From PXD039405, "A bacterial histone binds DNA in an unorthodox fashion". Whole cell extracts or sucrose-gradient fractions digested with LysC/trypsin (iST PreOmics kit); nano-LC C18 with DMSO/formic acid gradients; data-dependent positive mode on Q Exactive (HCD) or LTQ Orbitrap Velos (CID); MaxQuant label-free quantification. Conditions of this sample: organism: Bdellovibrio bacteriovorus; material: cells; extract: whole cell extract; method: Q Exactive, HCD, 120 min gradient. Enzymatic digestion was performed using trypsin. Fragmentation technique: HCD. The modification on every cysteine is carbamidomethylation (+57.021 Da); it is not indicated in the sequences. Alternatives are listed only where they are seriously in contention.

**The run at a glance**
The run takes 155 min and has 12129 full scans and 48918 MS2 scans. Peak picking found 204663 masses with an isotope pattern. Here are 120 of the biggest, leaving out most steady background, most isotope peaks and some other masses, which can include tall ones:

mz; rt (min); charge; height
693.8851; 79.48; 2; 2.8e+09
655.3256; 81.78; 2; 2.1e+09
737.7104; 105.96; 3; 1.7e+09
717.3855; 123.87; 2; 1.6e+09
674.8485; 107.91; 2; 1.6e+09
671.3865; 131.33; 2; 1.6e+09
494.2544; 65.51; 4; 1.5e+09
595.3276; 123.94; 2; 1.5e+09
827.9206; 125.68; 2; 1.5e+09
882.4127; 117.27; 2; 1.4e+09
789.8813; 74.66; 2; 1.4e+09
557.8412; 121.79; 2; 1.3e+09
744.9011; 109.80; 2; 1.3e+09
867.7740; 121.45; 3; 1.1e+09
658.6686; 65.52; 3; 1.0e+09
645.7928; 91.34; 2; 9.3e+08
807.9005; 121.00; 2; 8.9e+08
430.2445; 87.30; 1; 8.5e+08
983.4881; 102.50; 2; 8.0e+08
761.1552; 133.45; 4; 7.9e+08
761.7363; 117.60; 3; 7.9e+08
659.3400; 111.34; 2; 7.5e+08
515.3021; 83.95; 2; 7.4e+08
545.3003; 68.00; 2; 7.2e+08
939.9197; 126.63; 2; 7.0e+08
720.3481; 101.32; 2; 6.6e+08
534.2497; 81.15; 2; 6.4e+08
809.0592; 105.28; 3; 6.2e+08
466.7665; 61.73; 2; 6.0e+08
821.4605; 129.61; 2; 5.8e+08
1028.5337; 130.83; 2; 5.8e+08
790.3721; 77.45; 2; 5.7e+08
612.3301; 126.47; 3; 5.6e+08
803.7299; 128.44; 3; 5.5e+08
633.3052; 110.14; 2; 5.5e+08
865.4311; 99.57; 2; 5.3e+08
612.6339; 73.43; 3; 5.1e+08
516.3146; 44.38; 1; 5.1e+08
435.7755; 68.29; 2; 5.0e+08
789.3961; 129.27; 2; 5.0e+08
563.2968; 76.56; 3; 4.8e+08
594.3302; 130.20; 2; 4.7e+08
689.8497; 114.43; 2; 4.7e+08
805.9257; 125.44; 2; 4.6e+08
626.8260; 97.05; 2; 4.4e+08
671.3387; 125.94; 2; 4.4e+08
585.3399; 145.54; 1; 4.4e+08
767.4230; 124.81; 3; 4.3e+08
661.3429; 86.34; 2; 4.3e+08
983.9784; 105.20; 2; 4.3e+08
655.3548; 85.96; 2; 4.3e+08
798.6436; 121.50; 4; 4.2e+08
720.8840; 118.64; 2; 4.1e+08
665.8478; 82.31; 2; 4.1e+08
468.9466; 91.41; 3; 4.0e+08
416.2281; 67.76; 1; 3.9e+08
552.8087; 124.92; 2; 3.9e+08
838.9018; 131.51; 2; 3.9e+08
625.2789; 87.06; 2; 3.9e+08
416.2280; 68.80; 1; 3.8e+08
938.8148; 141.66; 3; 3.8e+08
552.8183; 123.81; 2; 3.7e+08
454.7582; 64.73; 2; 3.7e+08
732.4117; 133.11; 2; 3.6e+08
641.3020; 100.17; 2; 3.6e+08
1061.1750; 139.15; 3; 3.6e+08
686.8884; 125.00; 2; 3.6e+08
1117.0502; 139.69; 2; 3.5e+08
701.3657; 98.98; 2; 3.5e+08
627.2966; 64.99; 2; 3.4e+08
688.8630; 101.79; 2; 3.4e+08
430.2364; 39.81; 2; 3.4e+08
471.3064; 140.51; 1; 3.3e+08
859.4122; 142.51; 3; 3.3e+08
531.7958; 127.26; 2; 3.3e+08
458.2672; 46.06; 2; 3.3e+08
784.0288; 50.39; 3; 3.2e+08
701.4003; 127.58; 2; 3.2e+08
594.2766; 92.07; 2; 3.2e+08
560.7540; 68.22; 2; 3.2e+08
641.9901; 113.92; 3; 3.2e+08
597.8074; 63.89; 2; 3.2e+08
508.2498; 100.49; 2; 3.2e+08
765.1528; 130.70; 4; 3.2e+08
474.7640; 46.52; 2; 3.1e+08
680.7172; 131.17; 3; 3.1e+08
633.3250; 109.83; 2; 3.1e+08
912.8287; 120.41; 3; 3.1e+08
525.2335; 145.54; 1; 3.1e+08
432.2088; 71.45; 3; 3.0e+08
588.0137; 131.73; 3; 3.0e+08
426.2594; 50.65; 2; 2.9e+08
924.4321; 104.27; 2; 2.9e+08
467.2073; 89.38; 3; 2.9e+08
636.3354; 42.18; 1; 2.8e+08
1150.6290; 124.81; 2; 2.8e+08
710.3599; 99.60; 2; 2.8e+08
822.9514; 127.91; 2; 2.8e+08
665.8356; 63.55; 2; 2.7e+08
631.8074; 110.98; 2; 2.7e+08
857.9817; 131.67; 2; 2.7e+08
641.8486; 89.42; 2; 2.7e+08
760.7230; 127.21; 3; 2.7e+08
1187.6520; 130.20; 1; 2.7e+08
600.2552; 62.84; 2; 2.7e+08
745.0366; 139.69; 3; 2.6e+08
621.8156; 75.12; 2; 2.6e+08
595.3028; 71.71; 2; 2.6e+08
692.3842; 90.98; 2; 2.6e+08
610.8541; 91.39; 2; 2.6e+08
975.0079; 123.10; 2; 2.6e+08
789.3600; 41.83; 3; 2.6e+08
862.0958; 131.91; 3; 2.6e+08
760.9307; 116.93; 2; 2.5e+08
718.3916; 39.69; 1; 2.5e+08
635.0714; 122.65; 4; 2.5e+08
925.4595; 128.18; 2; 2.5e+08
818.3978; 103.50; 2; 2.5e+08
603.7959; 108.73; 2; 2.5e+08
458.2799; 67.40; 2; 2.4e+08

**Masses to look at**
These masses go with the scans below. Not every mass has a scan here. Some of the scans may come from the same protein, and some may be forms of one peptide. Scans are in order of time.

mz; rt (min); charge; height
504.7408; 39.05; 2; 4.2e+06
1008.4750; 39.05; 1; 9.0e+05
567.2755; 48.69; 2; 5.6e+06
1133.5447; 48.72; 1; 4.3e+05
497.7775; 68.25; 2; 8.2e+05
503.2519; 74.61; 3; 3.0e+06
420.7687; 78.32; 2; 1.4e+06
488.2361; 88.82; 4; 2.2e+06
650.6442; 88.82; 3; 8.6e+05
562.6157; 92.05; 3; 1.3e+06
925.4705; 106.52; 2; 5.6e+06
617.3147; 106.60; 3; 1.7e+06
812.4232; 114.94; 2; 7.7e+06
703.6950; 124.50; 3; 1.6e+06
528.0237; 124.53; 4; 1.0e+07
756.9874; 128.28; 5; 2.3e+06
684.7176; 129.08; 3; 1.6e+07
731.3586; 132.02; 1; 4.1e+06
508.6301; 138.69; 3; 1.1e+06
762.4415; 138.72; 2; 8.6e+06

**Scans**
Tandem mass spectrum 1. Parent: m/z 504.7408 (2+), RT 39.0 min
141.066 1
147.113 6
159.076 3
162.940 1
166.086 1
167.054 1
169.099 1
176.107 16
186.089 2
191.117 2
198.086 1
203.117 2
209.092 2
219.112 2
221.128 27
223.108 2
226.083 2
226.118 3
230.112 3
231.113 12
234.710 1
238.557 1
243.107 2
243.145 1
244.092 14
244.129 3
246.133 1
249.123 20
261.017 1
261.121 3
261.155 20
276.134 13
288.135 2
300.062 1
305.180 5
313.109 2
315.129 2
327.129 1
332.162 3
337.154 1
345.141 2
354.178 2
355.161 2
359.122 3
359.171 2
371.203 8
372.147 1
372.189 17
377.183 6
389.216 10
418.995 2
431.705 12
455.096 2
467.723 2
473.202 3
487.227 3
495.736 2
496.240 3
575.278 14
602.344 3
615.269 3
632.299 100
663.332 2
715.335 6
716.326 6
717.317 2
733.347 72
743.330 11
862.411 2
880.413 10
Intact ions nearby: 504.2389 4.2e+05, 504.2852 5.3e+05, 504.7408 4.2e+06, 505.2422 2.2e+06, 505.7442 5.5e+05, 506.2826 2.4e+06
Proposed peptide: GAFTGADQNK
Certainty: confident, 99%
Competing matches: none
Interpreted peaks:
y1	147.113
y2	261.155
y3	389.216
y5	575.278
y6	632.299
y7	733.347
y8	880.413
b3	276.134
b4	377.183
y2-H2O	243.145
y2-NH3	244.129
y3-H2O	371.203
y3-NH3	372.189
y6-NH3	615.269
y7-H2O	715.335
y7-NH3	716.326
y8-H2O	862.411
y8-H2O++	431.705
b4-H2O	359.171
b6-H2O	487.227
p-H2O++	495.736
int(TG-H2O)	141.066
int(TG)	159.076
int(AF-CO)	191.117
int(AF)	219.112
int(FT-CO)	221.128
int(TGA)	230.112
int(FT-H2O)	231.113
int(QN)	243.107
int(DQ)	244.092
int(FT)	249.123
int(ADQ)	315.129
int(TGAD)	345.141

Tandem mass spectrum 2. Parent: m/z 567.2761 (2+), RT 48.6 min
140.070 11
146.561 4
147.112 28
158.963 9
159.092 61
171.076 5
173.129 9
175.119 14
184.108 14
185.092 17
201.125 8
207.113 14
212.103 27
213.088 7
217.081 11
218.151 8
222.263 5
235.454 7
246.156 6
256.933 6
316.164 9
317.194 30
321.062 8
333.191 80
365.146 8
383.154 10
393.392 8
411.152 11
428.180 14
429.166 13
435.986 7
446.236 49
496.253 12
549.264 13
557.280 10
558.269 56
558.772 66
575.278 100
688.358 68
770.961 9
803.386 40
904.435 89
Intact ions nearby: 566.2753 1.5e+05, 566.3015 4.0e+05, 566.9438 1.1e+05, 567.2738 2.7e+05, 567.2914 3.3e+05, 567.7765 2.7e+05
Proposed peptide: QTTDIEEAAR
Certainty: confident, 99%
Competing matches: none
Interpreted peaks:
y1	175.119
y2	246.156
y3	317.194
y4	446.236
y5	575.278
y6	688.358
y7	803.386
y8	904.435
b2-H2O	212.103
b2-NH3	213.088
b4-H2O	428.180
b4-NH3	429.166
p-H2O++	558.269
int(TD)	217.081
p-H2O++ isotope	558.772

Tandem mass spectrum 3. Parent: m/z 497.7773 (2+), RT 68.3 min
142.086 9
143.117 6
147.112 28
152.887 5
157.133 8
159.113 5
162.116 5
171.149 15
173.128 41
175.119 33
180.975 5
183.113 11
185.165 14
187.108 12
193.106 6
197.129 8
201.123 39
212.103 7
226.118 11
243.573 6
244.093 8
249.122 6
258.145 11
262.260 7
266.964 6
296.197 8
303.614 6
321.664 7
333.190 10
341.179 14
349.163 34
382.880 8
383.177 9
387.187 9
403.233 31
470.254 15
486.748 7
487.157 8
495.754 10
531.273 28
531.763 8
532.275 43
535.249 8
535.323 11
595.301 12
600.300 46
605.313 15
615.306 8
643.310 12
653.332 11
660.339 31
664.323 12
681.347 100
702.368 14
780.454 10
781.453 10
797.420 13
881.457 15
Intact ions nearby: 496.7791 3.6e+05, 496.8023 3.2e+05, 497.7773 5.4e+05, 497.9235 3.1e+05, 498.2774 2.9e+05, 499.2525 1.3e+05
Proposed peptide: LSLPNHWK
Certainty: confident, 99%
Competing matches: none
Interpreted peaks:
y1	147.112
y2	333.190
y3	470.254
y5	681.347
y5++	341.179
y7	881.457
b2	201.123
y5-NH3	664.323
b2-H2O	183.113
b3-H2O	296.197
a2	173.128
int(PNH)	349.163

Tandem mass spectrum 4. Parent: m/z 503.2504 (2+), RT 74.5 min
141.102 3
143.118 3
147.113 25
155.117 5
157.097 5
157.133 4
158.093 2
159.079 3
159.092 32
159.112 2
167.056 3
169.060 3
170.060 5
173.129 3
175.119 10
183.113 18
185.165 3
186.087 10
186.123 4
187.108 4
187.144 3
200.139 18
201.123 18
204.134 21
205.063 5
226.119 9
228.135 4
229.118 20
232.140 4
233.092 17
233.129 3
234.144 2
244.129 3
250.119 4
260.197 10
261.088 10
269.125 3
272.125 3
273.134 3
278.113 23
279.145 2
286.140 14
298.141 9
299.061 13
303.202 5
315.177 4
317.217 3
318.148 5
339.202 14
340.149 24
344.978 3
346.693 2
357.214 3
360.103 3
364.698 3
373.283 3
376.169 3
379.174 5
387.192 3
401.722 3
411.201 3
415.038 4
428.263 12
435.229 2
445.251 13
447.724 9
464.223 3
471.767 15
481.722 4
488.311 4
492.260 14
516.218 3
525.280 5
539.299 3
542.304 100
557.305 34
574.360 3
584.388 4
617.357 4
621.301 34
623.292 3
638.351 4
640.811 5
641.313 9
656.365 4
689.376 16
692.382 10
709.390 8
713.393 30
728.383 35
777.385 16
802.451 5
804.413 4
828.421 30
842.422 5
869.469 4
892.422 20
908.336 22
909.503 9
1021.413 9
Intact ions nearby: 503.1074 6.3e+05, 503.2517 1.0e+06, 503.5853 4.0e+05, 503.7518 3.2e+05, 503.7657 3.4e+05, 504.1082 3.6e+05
Proposed peptide: YNWPGNVR
Certainty: leaning, 80%
Competing matches: none
Interpreted peaks:
y1	175.119
y4	445.251
y5	542.304
y6	728.383
y6++	364.698
y7	842.422
b2	278.113
y1-NH3	158.093
y5-NH3	525.280
b2-NH3	261.088
a2	250.119
int(PGN)	269.125
W immonium	159.092

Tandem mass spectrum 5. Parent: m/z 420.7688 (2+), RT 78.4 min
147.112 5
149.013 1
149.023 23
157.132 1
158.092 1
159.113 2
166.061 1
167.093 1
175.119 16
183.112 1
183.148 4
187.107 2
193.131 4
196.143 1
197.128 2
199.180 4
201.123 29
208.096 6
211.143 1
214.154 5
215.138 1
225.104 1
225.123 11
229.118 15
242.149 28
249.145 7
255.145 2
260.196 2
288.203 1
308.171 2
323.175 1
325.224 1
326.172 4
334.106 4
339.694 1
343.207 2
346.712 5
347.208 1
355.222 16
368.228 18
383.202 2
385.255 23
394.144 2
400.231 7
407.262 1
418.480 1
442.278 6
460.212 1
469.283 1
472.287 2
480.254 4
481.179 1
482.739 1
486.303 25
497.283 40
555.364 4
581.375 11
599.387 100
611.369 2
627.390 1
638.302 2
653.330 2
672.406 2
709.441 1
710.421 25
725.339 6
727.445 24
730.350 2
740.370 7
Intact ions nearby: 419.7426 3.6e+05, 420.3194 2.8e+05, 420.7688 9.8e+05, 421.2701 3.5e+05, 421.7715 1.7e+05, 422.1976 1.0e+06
Proposed peptide: IQLTPLR
Certainty: confident, 99%
Competing matches: none
Interpreted peaks:
y1	175.119
y2	288.203
y3	385.255
y4	486.303
y5	599.387
y6	727.445
b2	242.149
y1-NH3	158.092
y3-NH3	368.228
y5-H2O	581.375
y6-H2O	709.441
y6-NH3	710.421
y6-H2O++	355.222
b2-NH3	225.123
a2	214.154
int(PL-CO)	183.148
int(LT-H2O)	197.128
int(PL)	211.143
int(LT)	215.138

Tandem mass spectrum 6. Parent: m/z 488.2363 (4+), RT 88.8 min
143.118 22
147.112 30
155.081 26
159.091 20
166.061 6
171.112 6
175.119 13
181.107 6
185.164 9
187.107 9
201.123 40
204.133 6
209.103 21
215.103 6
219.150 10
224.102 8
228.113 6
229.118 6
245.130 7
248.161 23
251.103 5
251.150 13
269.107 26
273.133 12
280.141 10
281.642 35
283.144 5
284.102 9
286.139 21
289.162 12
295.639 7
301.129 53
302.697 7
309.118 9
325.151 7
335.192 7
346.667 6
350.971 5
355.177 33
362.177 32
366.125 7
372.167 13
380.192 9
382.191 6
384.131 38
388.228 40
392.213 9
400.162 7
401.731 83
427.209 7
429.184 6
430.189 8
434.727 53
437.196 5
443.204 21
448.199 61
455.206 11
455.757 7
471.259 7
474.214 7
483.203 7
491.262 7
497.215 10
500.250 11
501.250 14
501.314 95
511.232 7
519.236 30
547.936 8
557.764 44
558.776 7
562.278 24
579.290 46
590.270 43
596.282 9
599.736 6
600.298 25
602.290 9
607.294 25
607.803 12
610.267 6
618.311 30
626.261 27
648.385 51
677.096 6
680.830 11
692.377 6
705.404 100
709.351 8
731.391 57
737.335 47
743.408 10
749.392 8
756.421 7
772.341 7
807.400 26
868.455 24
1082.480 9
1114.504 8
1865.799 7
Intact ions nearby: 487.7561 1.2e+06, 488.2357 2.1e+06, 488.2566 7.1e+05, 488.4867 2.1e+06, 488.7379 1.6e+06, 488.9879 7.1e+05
Proposed peptide: FYHAAFVDMHLEPGSTK
Certainty: confident, 99%
Competing matches: none
Interpreted peaks:
y1	147.112
y2	248.161
y3	335.192
y4	392.213
y6	618.311
y7	731.391
y8	868.455
y8++	434.727
y9++	500.250
y10	1114.504
y10++	557.764
y11++	607.294
y12++	680.830
b3	448.199
b4	519.236
b5	590.270
b5++	295.639
b6	737.335
b9	1082.480
b10++	610.267
y5-H2O	471.259
y6-H2O	600.298
b3-H2O	430.189
a2	283.144
a5	562.278
int(HAA)	280.141
int(YHA)	372.167
int(HLE)	380.192
int(MHL)	382.191
int(DMH)	384.131
int(HAAF)	427.209
int(YHAA)	443.204
int(VDMH)	483.203
int(DMHL)	497.215
int(MHLE)	511.232

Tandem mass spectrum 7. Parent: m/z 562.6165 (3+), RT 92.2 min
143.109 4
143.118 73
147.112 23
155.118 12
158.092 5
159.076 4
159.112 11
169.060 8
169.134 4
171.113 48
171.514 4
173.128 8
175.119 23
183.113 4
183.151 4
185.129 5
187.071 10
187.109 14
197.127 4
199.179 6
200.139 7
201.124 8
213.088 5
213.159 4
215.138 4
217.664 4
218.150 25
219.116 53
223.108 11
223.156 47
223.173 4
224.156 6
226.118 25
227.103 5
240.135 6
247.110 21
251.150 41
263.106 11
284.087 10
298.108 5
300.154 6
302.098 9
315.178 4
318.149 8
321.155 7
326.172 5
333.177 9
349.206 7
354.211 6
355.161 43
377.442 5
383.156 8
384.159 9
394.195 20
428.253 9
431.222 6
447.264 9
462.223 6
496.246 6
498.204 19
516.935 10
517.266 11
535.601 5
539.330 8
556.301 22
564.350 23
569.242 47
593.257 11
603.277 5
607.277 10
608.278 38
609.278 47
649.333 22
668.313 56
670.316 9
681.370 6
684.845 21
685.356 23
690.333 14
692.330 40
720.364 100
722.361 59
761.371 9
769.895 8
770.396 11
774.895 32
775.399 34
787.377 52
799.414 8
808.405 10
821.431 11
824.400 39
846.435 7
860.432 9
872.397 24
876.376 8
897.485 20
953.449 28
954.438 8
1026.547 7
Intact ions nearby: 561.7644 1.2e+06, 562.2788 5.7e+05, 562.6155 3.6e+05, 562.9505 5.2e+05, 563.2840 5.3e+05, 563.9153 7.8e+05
Proposed peptide: M(+15.99)VAAGEFREDLLYR
Certainty: confident, 99%
Competing matches: none
Interpreted peaks:
y1	175.119
y4	564.350
y6	808.405
y8++	556.301
y10++	649.333
y11++	684.845
y12++	720.364
y13++	769.895
b2	247.110
b3	318.149
y1-NH3	158.092
y2-NH3	321.155
b2-CH4SO	183.113
b11-H2O++	609.278
a2	219.116
y13++ isotope	770.396

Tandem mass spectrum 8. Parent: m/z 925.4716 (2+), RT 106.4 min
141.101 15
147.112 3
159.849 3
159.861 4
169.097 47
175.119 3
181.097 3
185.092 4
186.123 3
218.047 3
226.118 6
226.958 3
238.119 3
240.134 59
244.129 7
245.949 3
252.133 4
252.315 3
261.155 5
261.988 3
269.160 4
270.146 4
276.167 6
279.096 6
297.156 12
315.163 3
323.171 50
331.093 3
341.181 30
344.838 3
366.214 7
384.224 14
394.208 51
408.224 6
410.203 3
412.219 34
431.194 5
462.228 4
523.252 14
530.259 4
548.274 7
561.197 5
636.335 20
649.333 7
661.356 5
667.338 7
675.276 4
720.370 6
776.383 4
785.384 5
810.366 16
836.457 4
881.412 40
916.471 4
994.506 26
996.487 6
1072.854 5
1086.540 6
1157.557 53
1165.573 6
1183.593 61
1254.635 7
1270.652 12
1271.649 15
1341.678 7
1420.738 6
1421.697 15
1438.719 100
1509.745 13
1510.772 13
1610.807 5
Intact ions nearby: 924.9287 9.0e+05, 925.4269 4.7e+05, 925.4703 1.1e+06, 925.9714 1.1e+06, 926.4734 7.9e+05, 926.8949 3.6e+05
Proposed peptide: PAATAPSAPSYTVIDFNK
Certainty: confident, 99%
Competing matches: none
Interpreted peaks:
y1	147.112
y2	261.155
y3	408.224
y4	523.252
y5	636.335
y7	836.457
y9	1086.540
y10	1183.593
y11	1254.635
y12	1341.678
y13	1438.719
y14	1509.745
y15	1610.807
b2	169.097
b3	240.134
b4	341.181
b5	412.219
b8	667.338
y2-NH3	244.129
y13-NH3	1421.697
b4-H2O	323.171
b5-H2O	394.208
b8-H2O	649.333
b11-H2O	996.487
a2	141.101
a5	384.224
p-H2O++	916.471
int(PS)	185.092
int(TAP-H2O)	252.133
int(TAP)	270.146
int(PSYTV)	548.274
int(PSYTVI)	661.356

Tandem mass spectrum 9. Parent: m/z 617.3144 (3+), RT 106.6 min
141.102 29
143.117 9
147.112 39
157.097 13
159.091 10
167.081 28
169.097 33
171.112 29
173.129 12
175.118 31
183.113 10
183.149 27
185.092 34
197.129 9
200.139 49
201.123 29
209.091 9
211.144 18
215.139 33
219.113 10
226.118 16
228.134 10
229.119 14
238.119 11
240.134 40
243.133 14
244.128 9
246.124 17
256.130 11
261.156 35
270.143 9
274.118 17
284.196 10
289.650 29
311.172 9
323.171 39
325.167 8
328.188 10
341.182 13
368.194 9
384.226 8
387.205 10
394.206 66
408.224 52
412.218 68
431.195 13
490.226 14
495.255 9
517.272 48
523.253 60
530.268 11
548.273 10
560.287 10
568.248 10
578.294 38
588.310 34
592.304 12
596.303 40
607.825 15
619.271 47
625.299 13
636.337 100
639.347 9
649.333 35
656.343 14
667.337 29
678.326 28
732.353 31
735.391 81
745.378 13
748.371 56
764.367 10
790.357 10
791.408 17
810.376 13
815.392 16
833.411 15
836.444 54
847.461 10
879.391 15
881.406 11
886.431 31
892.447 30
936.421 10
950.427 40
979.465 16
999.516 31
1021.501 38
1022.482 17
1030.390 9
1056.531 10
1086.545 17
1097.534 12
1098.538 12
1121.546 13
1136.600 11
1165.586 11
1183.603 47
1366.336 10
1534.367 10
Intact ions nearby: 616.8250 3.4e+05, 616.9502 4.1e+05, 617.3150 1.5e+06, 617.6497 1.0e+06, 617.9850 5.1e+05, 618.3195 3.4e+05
Same neutral mass as scan 8, in a different charge state and at about the same time. The peaks in common include scan 8's y1, y2, y3, y4, y5, y7, y9 and y10.
Proposed peptide: PAATAPSAPSYTVIDFNK
Certainty: confident, 99%
Competing matches: none
Interpreted peaks:
y1	147.112
y2	261.156
y3	408.224
y4	523.253
y5	636.337
y7	836.444
y8	999.516
y9	1086.545
y10	1183.603
y10++	592.304
b2	169.097
b3	240.134
b4	341.182
b5	412.218
b7	596.303
b8	667.337
y2-NH3	244.128
y10-H2O	1165.586
b4-H2O	323.171
b5-H2O	394.206
b7-H2O	578.294
b8-H2O	649.333
b10-H2O	833.411
b12-H2O	1097.534
a2	141.102
a5	384.226
a8	639.347
int(PS-CO)	157.097
int(PS-H2O)	167.081
int(TV-CO)	173.129
int(TV-H2O)	183.113
int(PS)	185.092
int(TV)	201.123
int(ID)	229.119
int(APS-H2O)	238.119
int(APS)	256.130
int(TAP)	270.143
int(VID)	328.188
int(PSYTV)	548.273
b12-H2O isotope	1098.538

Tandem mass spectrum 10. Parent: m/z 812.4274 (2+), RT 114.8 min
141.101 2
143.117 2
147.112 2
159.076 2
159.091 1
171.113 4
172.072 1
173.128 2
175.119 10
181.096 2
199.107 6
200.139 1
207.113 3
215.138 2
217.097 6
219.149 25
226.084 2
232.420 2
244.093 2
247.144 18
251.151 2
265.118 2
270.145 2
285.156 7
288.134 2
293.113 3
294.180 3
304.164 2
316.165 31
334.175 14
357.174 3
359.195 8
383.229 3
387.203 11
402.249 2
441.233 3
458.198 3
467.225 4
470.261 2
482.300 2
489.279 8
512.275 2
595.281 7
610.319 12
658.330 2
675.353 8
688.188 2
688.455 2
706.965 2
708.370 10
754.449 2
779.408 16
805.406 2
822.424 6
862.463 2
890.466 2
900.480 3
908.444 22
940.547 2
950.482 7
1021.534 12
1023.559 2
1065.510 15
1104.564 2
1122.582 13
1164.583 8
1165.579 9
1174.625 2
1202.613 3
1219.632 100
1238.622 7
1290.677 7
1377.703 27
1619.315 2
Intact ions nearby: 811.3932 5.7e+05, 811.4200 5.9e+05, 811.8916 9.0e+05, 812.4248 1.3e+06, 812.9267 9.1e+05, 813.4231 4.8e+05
Proposed peptide: VFSAPTLEAIQYER
Certainty: fairly confident, 90%
Competing matches: none
Interpreted peaks:
y1	175.119
y2	304.164
y3	467.225
y4	595.281
y5	708.370
y6	779.408
y7	908.444
y8	1021.534
y9	1122.582
y10	1219.632
y10++	610.319
y11	1290.677
y12	1377.703
b2	247.144
b3	334.175
y9-H2O	1104.564
y10-NH3	1202.613
b3-H2O	316.165
b4-H2O	387.203
a2	219.149
int(SA)	159.076
int(PT-CO)	171.113
int(PT-H2O)	181.096
int(PT)	199.107
int(TL)	215.138
int(YE-CO)	265.118
int(APT)	270.145
int(YE)	293.113
int(SAPT)	357.174
int(APTL)	383.229
int(PTLE)	441.233
int(PTLEA)	512.275

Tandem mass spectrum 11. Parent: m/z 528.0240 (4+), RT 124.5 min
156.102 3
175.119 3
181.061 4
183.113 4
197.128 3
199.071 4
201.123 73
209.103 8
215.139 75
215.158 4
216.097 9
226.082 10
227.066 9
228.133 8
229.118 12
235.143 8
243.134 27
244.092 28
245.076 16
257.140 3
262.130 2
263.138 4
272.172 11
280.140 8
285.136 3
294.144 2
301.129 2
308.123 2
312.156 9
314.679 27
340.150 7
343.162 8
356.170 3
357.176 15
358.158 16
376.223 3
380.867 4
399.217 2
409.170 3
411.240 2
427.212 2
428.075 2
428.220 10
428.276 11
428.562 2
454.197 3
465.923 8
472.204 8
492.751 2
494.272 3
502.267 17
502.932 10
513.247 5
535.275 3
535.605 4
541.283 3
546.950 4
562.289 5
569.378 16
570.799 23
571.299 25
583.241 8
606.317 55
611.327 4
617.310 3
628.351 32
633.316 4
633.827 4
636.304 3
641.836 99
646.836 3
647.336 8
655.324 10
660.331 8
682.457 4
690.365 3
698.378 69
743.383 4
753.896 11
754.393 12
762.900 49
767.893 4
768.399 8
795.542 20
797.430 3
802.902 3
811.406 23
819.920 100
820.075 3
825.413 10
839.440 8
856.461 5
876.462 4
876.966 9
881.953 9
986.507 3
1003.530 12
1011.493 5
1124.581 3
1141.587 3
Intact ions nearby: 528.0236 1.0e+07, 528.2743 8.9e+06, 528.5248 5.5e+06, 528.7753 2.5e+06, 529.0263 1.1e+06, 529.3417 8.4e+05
Proposed peptide: LEDINELAAHFLDAERPR
Certainty: confident, 99%
Competing matches: none
Interpreted peaks:
y1	175.119
y2	272.172
y3	428.276
y5	628.351
y5++	314.679
y6	743.383
y7	856.461
y8	1003.530
y8++	502.267
y9++	570.799
y9+++	380.867
y10++	606.317
y11++	641.836
y12++	698.378
y12+++	465.923
y13++	762.900
y14++	819.920
y14+++	546.950
y15++	876.462
b2	243.134
b3	358.158
y5-NH3	611.327
y7-NH3	839.440
y8-NH3	986.507
y9-NH3++	562.289
y11-NH3++	633.316
y13-H2O++	753.896
y13-NH3++	754.393
y14-NH3++	811.406
b3-H2O	340.150
a2	215.139
int(DI-CO)	201.123
int(AH)	209.103
int(NE-CO)	216.097
int(NE-H2O)	226.082
int(ED-H2O)	227.066
int(IN)	228.133
int(DI)	229.118
int(NE)	244.092
int(ED)	245.076
int(HF-CO)	257.140
int(AAH)	280.140
int(HF)	285.136
int(DIN)	343.162
int(AHF)	356.170
int(INE)	357.176
int(EDIN)	472.204
int(HFLD)	513.247
y9++ isotope	571.299

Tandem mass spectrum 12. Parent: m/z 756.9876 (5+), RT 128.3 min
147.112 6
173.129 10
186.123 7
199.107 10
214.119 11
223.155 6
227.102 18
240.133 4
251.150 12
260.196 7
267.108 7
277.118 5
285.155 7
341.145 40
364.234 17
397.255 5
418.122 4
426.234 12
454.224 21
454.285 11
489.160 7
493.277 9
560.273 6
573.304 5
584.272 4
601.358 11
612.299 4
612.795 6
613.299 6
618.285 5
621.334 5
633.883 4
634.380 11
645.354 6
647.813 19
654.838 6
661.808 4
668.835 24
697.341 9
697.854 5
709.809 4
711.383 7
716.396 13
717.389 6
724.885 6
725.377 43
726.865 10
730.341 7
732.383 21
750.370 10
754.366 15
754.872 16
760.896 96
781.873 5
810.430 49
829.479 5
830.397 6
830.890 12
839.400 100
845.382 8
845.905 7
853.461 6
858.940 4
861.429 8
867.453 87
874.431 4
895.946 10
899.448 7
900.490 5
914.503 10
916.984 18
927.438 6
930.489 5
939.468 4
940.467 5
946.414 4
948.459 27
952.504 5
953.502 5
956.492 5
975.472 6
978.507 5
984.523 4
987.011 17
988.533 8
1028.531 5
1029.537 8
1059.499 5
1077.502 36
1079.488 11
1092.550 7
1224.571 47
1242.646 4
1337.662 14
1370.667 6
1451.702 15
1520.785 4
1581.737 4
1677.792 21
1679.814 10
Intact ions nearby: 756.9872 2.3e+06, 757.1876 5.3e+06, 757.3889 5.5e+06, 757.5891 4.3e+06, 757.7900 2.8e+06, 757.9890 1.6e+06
Proposed peptide: LLHEQEGERPFIAVNVASIPENLFESEMFGHIK
Certainty: confident, 99%
Competing matches: none
Interpreted peaks:
y1	147.112
y2	260.196
y3	397.255
y6	732.383
y7	861.429
y8	948.459
y9	1077.502
y10	1224.571
y11	1337.662
y12	1451.702
y14	1677.792
y14++	839.400
y15++	895.946
b3	364.234
b4	493.277
b5	621.334
b6	750.370
b9	1092.550
b11++	668.835
b12++	725.377
b13	1520.785
b13++	760.896
b14++	810.430
b15++	867.453
b16++	916.984
b17++	952.504
y9-H2O	1059.499
y13-H2O++	781.873
y14-H2O++	830.397
y14-NH3++	830.890
b15-NH3++	858.940
b18-H2O++	987.011
int(VN-CO)	186.123
int(PE-CO)	199.107
int(VN)	214.119
int(LH-CO)	223.155
int(PE)	227.102
int(LH)	251.150
int(HE)	267.108
int(FE)	277.118
int(AVN)	285.155
int(PEN)	341.145
int(PENLFE)	730.341

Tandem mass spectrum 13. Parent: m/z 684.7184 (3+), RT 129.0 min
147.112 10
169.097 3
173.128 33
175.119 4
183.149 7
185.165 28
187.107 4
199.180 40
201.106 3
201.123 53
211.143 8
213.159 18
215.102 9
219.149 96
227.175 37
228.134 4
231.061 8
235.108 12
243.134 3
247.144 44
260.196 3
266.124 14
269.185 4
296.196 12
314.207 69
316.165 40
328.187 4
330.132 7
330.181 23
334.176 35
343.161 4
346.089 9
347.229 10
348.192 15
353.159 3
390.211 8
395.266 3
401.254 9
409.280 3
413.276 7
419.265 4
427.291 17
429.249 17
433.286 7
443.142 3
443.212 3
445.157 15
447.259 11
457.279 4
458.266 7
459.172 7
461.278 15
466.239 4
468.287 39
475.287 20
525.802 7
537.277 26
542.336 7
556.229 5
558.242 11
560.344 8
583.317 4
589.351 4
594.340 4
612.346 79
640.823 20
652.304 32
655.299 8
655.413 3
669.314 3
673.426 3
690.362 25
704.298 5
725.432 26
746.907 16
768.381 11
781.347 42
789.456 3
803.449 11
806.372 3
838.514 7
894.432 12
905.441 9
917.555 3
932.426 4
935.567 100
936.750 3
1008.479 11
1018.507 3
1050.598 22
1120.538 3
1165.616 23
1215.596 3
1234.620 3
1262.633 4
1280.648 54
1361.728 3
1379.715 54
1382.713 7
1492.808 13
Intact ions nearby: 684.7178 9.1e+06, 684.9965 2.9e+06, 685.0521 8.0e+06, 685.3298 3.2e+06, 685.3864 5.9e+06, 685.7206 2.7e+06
Proposed peptide: VFSLLIVDDDPLIHQSLK
Certainty: confident, 99%
Competing matches: none
Interpreted peaks:
y1	147.112
y2	260.196
y3	347.229
y4	475.287
y5	612.346
y6	725.432
y7	838.514
y8	935.567
y8++	468.287
y9	1050.598
y9++	525.802
y10	1165.616
y10++	583.317
y11	1280.648
y11++	640.823
y12	1379.715
y12++	690.362
y13	1492.808
y13++	746.907
y14++	803.449
b2	247.144
b3	334.176
b4	447.259
b5	560.344
b6	673.426
y4-H2O	457.279
y4-NH3	458.266
y5-H2O	594.340
y8-H2O	917.555
y11-H2O	1262.633
b3-H2O	316.165
b4-H2O	429.249
b5-H2O	542.336
b6-H2O	655.413
a2	219.149
a4	419.265
int(PL-CO)	183.149
int(IV-CO)	185.165
int(VD-CO)	187.107
int(LL-CO)	199.180
int(PL)	211.143
int(IV)	213.159
int(VD)	215.102
int(LL)	227.175
int(DD)	231.061
int(FS)	235.108
int(HQ)	266.124
int(SLL-H2O)	296.196
int(SLL)	314.207
int(IVD)	328.187
int(VDD)	330.132
int(FSL-H2O)	330.181
int(DDD)	346.089
int(FSL)	348.192
int(HQS)	353.159
int(SLLI)	427.291
int(DDDP)	443.142
int(IVDD)	443.212
int(VDDD)	445.157
int(FSLL)	461.278
int(IHQS)	466.239
Likely also present: LSSSVDDIDLNLEDFTNR/3 at m/z 685.00, with y1 175.119, b2 201.123, y3 390.211, y4 537.277, y5 652.304, y6 781.347, y7 894.432, b9 932.426, y8 1008.479

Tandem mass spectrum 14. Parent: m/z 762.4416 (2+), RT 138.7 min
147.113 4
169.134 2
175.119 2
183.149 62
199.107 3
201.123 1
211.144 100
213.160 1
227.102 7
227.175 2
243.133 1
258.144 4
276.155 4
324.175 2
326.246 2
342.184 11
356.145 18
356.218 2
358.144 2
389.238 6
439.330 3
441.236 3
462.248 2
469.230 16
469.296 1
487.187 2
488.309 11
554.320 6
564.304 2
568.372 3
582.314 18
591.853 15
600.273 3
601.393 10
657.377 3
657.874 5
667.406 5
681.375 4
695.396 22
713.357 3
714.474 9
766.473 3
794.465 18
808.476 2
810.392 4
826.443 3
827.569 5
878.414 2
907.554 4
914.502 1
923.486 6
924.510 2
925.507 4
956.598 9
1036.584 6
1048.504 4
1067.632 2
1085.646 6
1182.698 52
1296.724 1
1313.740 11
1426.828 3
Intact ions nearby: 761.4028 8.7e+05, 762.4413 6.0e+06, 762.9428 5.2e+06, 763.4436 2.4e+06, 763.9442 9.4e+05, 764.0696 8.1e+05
Proposed peptide: PLMPEEILLVLEK
Certainty: confident, 99%
Competing matches: none
Interpreted peaks:
y1	147.113
y2	276.155
y3	389.238
y4	488.309
y5	601.393
y6	714.474
y7	827.569
y8	956.598
y9	1085.646
y10	1182.698
y10++	591.853
y11	1313.740
y11++	657.377
y12	1426.828
b2	211.144
b3	342.184
b8	923.486
b9	1036.584
y2-H2O	258.144
y9-H2O	1067.632
y11-NH3	1296.724
b3-H2O	324.175
a2	183.149
int(PE-CO)	199.107
int(LV)	213.160
int(PE)	227.102
int(IL)	227.175
int(EI)	243.133
int(LLV)	326.246
int(PEE)	356.145
int(EIL)	356.218
int(MPE)	358.144
int(ILLV)	439.330
int(PEEI)	469.230
int(MPEE)	487.187
int(PEEIL)	582.314
int(PEEILL)	695.396
y11++ isotope	657.874

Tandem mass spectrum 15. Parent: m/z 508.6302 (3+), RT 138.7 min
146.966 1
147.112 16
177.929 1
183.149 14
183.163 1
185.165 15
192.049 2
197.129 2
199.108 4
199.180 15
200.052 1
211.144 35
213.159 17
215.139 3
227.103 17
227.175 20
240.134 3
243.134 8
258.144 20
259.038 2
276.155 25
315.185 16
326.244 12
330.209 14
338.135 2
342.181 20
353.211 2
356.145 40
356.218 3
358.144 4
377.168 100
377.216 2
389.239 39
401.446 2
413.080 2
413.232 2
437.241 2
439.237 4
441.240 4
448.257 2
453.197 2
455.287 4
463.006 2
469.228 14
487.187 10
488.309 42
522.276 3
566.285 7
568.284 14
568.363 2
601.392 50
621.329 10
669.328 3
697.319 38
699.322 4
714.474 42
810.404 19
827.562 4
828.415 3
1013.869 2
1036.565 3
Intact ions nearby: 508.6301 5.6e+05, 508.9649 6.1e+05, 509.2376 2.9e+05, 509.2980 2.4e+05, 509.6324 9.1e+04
The same neutral mass as scan 14, in a different charge state and at about the same time. The peaks in common include scan 14's b9, y1, y2, y3, y4, y5, y6 and y7.
Proposed peptide: PLMPEEILLVLEK
Certainty: confident, 99%
Competing matches: none
Interpreted peaks:
y1	147.112
y2	276.155
y3	389.239
y4	488.309
y5	601.392
y6	714.474
y7	827.562
b2	211.144
b3	342.181
b4	439.237
b5	568.284
b6	697.319
b7	810.404
b9	1036.565
y2-H2O	258.144
a2	183.149
a6	669.328
int(LV-CO)	185.165
int(PE-CO)	199.108
int(IL-CO)	199.180
int(LV)	213.159
int(EI-CO)	215.139
int(PE)	227.103
int(IL)	227.175
int(EI)	243.134
int(LLV)	326.244
int(PEE-H2O)	338.135
int(PEE)	356.145
int(EIL)	356.218
int(MPE)	358.144
int(LVLE)	455.287
int(PEEI)	469.228
int(MPEE)	487.187

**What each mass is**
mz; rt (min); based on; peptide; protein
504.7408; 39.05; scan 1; GAFTGADQNK; dctD
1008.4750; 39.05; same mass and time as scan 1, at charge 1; GAFTGADQNK; dctD
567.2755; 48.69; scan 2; QTTDIEEAAR; dctD
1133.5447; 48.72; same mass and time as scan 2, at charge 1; QTTDIEEAAR; dctD
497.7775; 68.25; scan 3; LSLPNHWK; dctD
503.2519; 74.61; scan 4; YNWPGNVR (uncertain); dctD, if the peptide is right
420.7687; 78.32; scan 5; IQLTPLR; dctD
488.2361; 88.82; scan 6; FYHAAFVDMHLEPGSTK; dctD
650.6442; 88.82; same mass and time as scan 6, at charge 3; FYHAAFVDMHLEPGSTK; dctD
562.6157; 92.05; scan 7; M(+15.99)VAAGEFREDLLYR; dctD
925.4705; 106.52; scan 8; PAATAPSAPSYTVIDFNK; dctD
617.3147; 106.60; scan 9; PAATAPSAPSYTVIDFNK; dctD
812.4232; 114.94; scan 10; VFSAPTLEAIQYER; dctD
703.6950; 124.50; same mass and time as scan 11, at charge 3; LEDINELAAHFLDAERPR; dctD
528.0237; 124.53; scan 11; LEDINELAAHFLDAERPR; dctD
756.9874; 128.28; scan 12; LLHEQEGERPFIAVNVASIPENLFESEMFGHIK; dctD
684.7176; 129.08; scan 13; VFSLLIVDDDPLIHQSLK; dctD
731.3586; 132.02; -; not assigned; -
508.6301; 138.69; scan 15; PLMPEEILLVLEK; dctD
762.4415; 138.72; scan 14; PLMPEEILLVLEK; dctD

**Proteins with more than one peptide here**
- Scans 1, 2, 3, 5, 6, 7, 8, 9, 10, 11, 12, 13, 14 and 15: 12 peptides of Transcriptional regulator (dctD, Q6MJ90). These scans cover residues 6-62, 108-120, 181-223, 286-299, 305-311, 314-331, 383-400 and 420-429 of its 452 residues. Scan 4 may belong here too.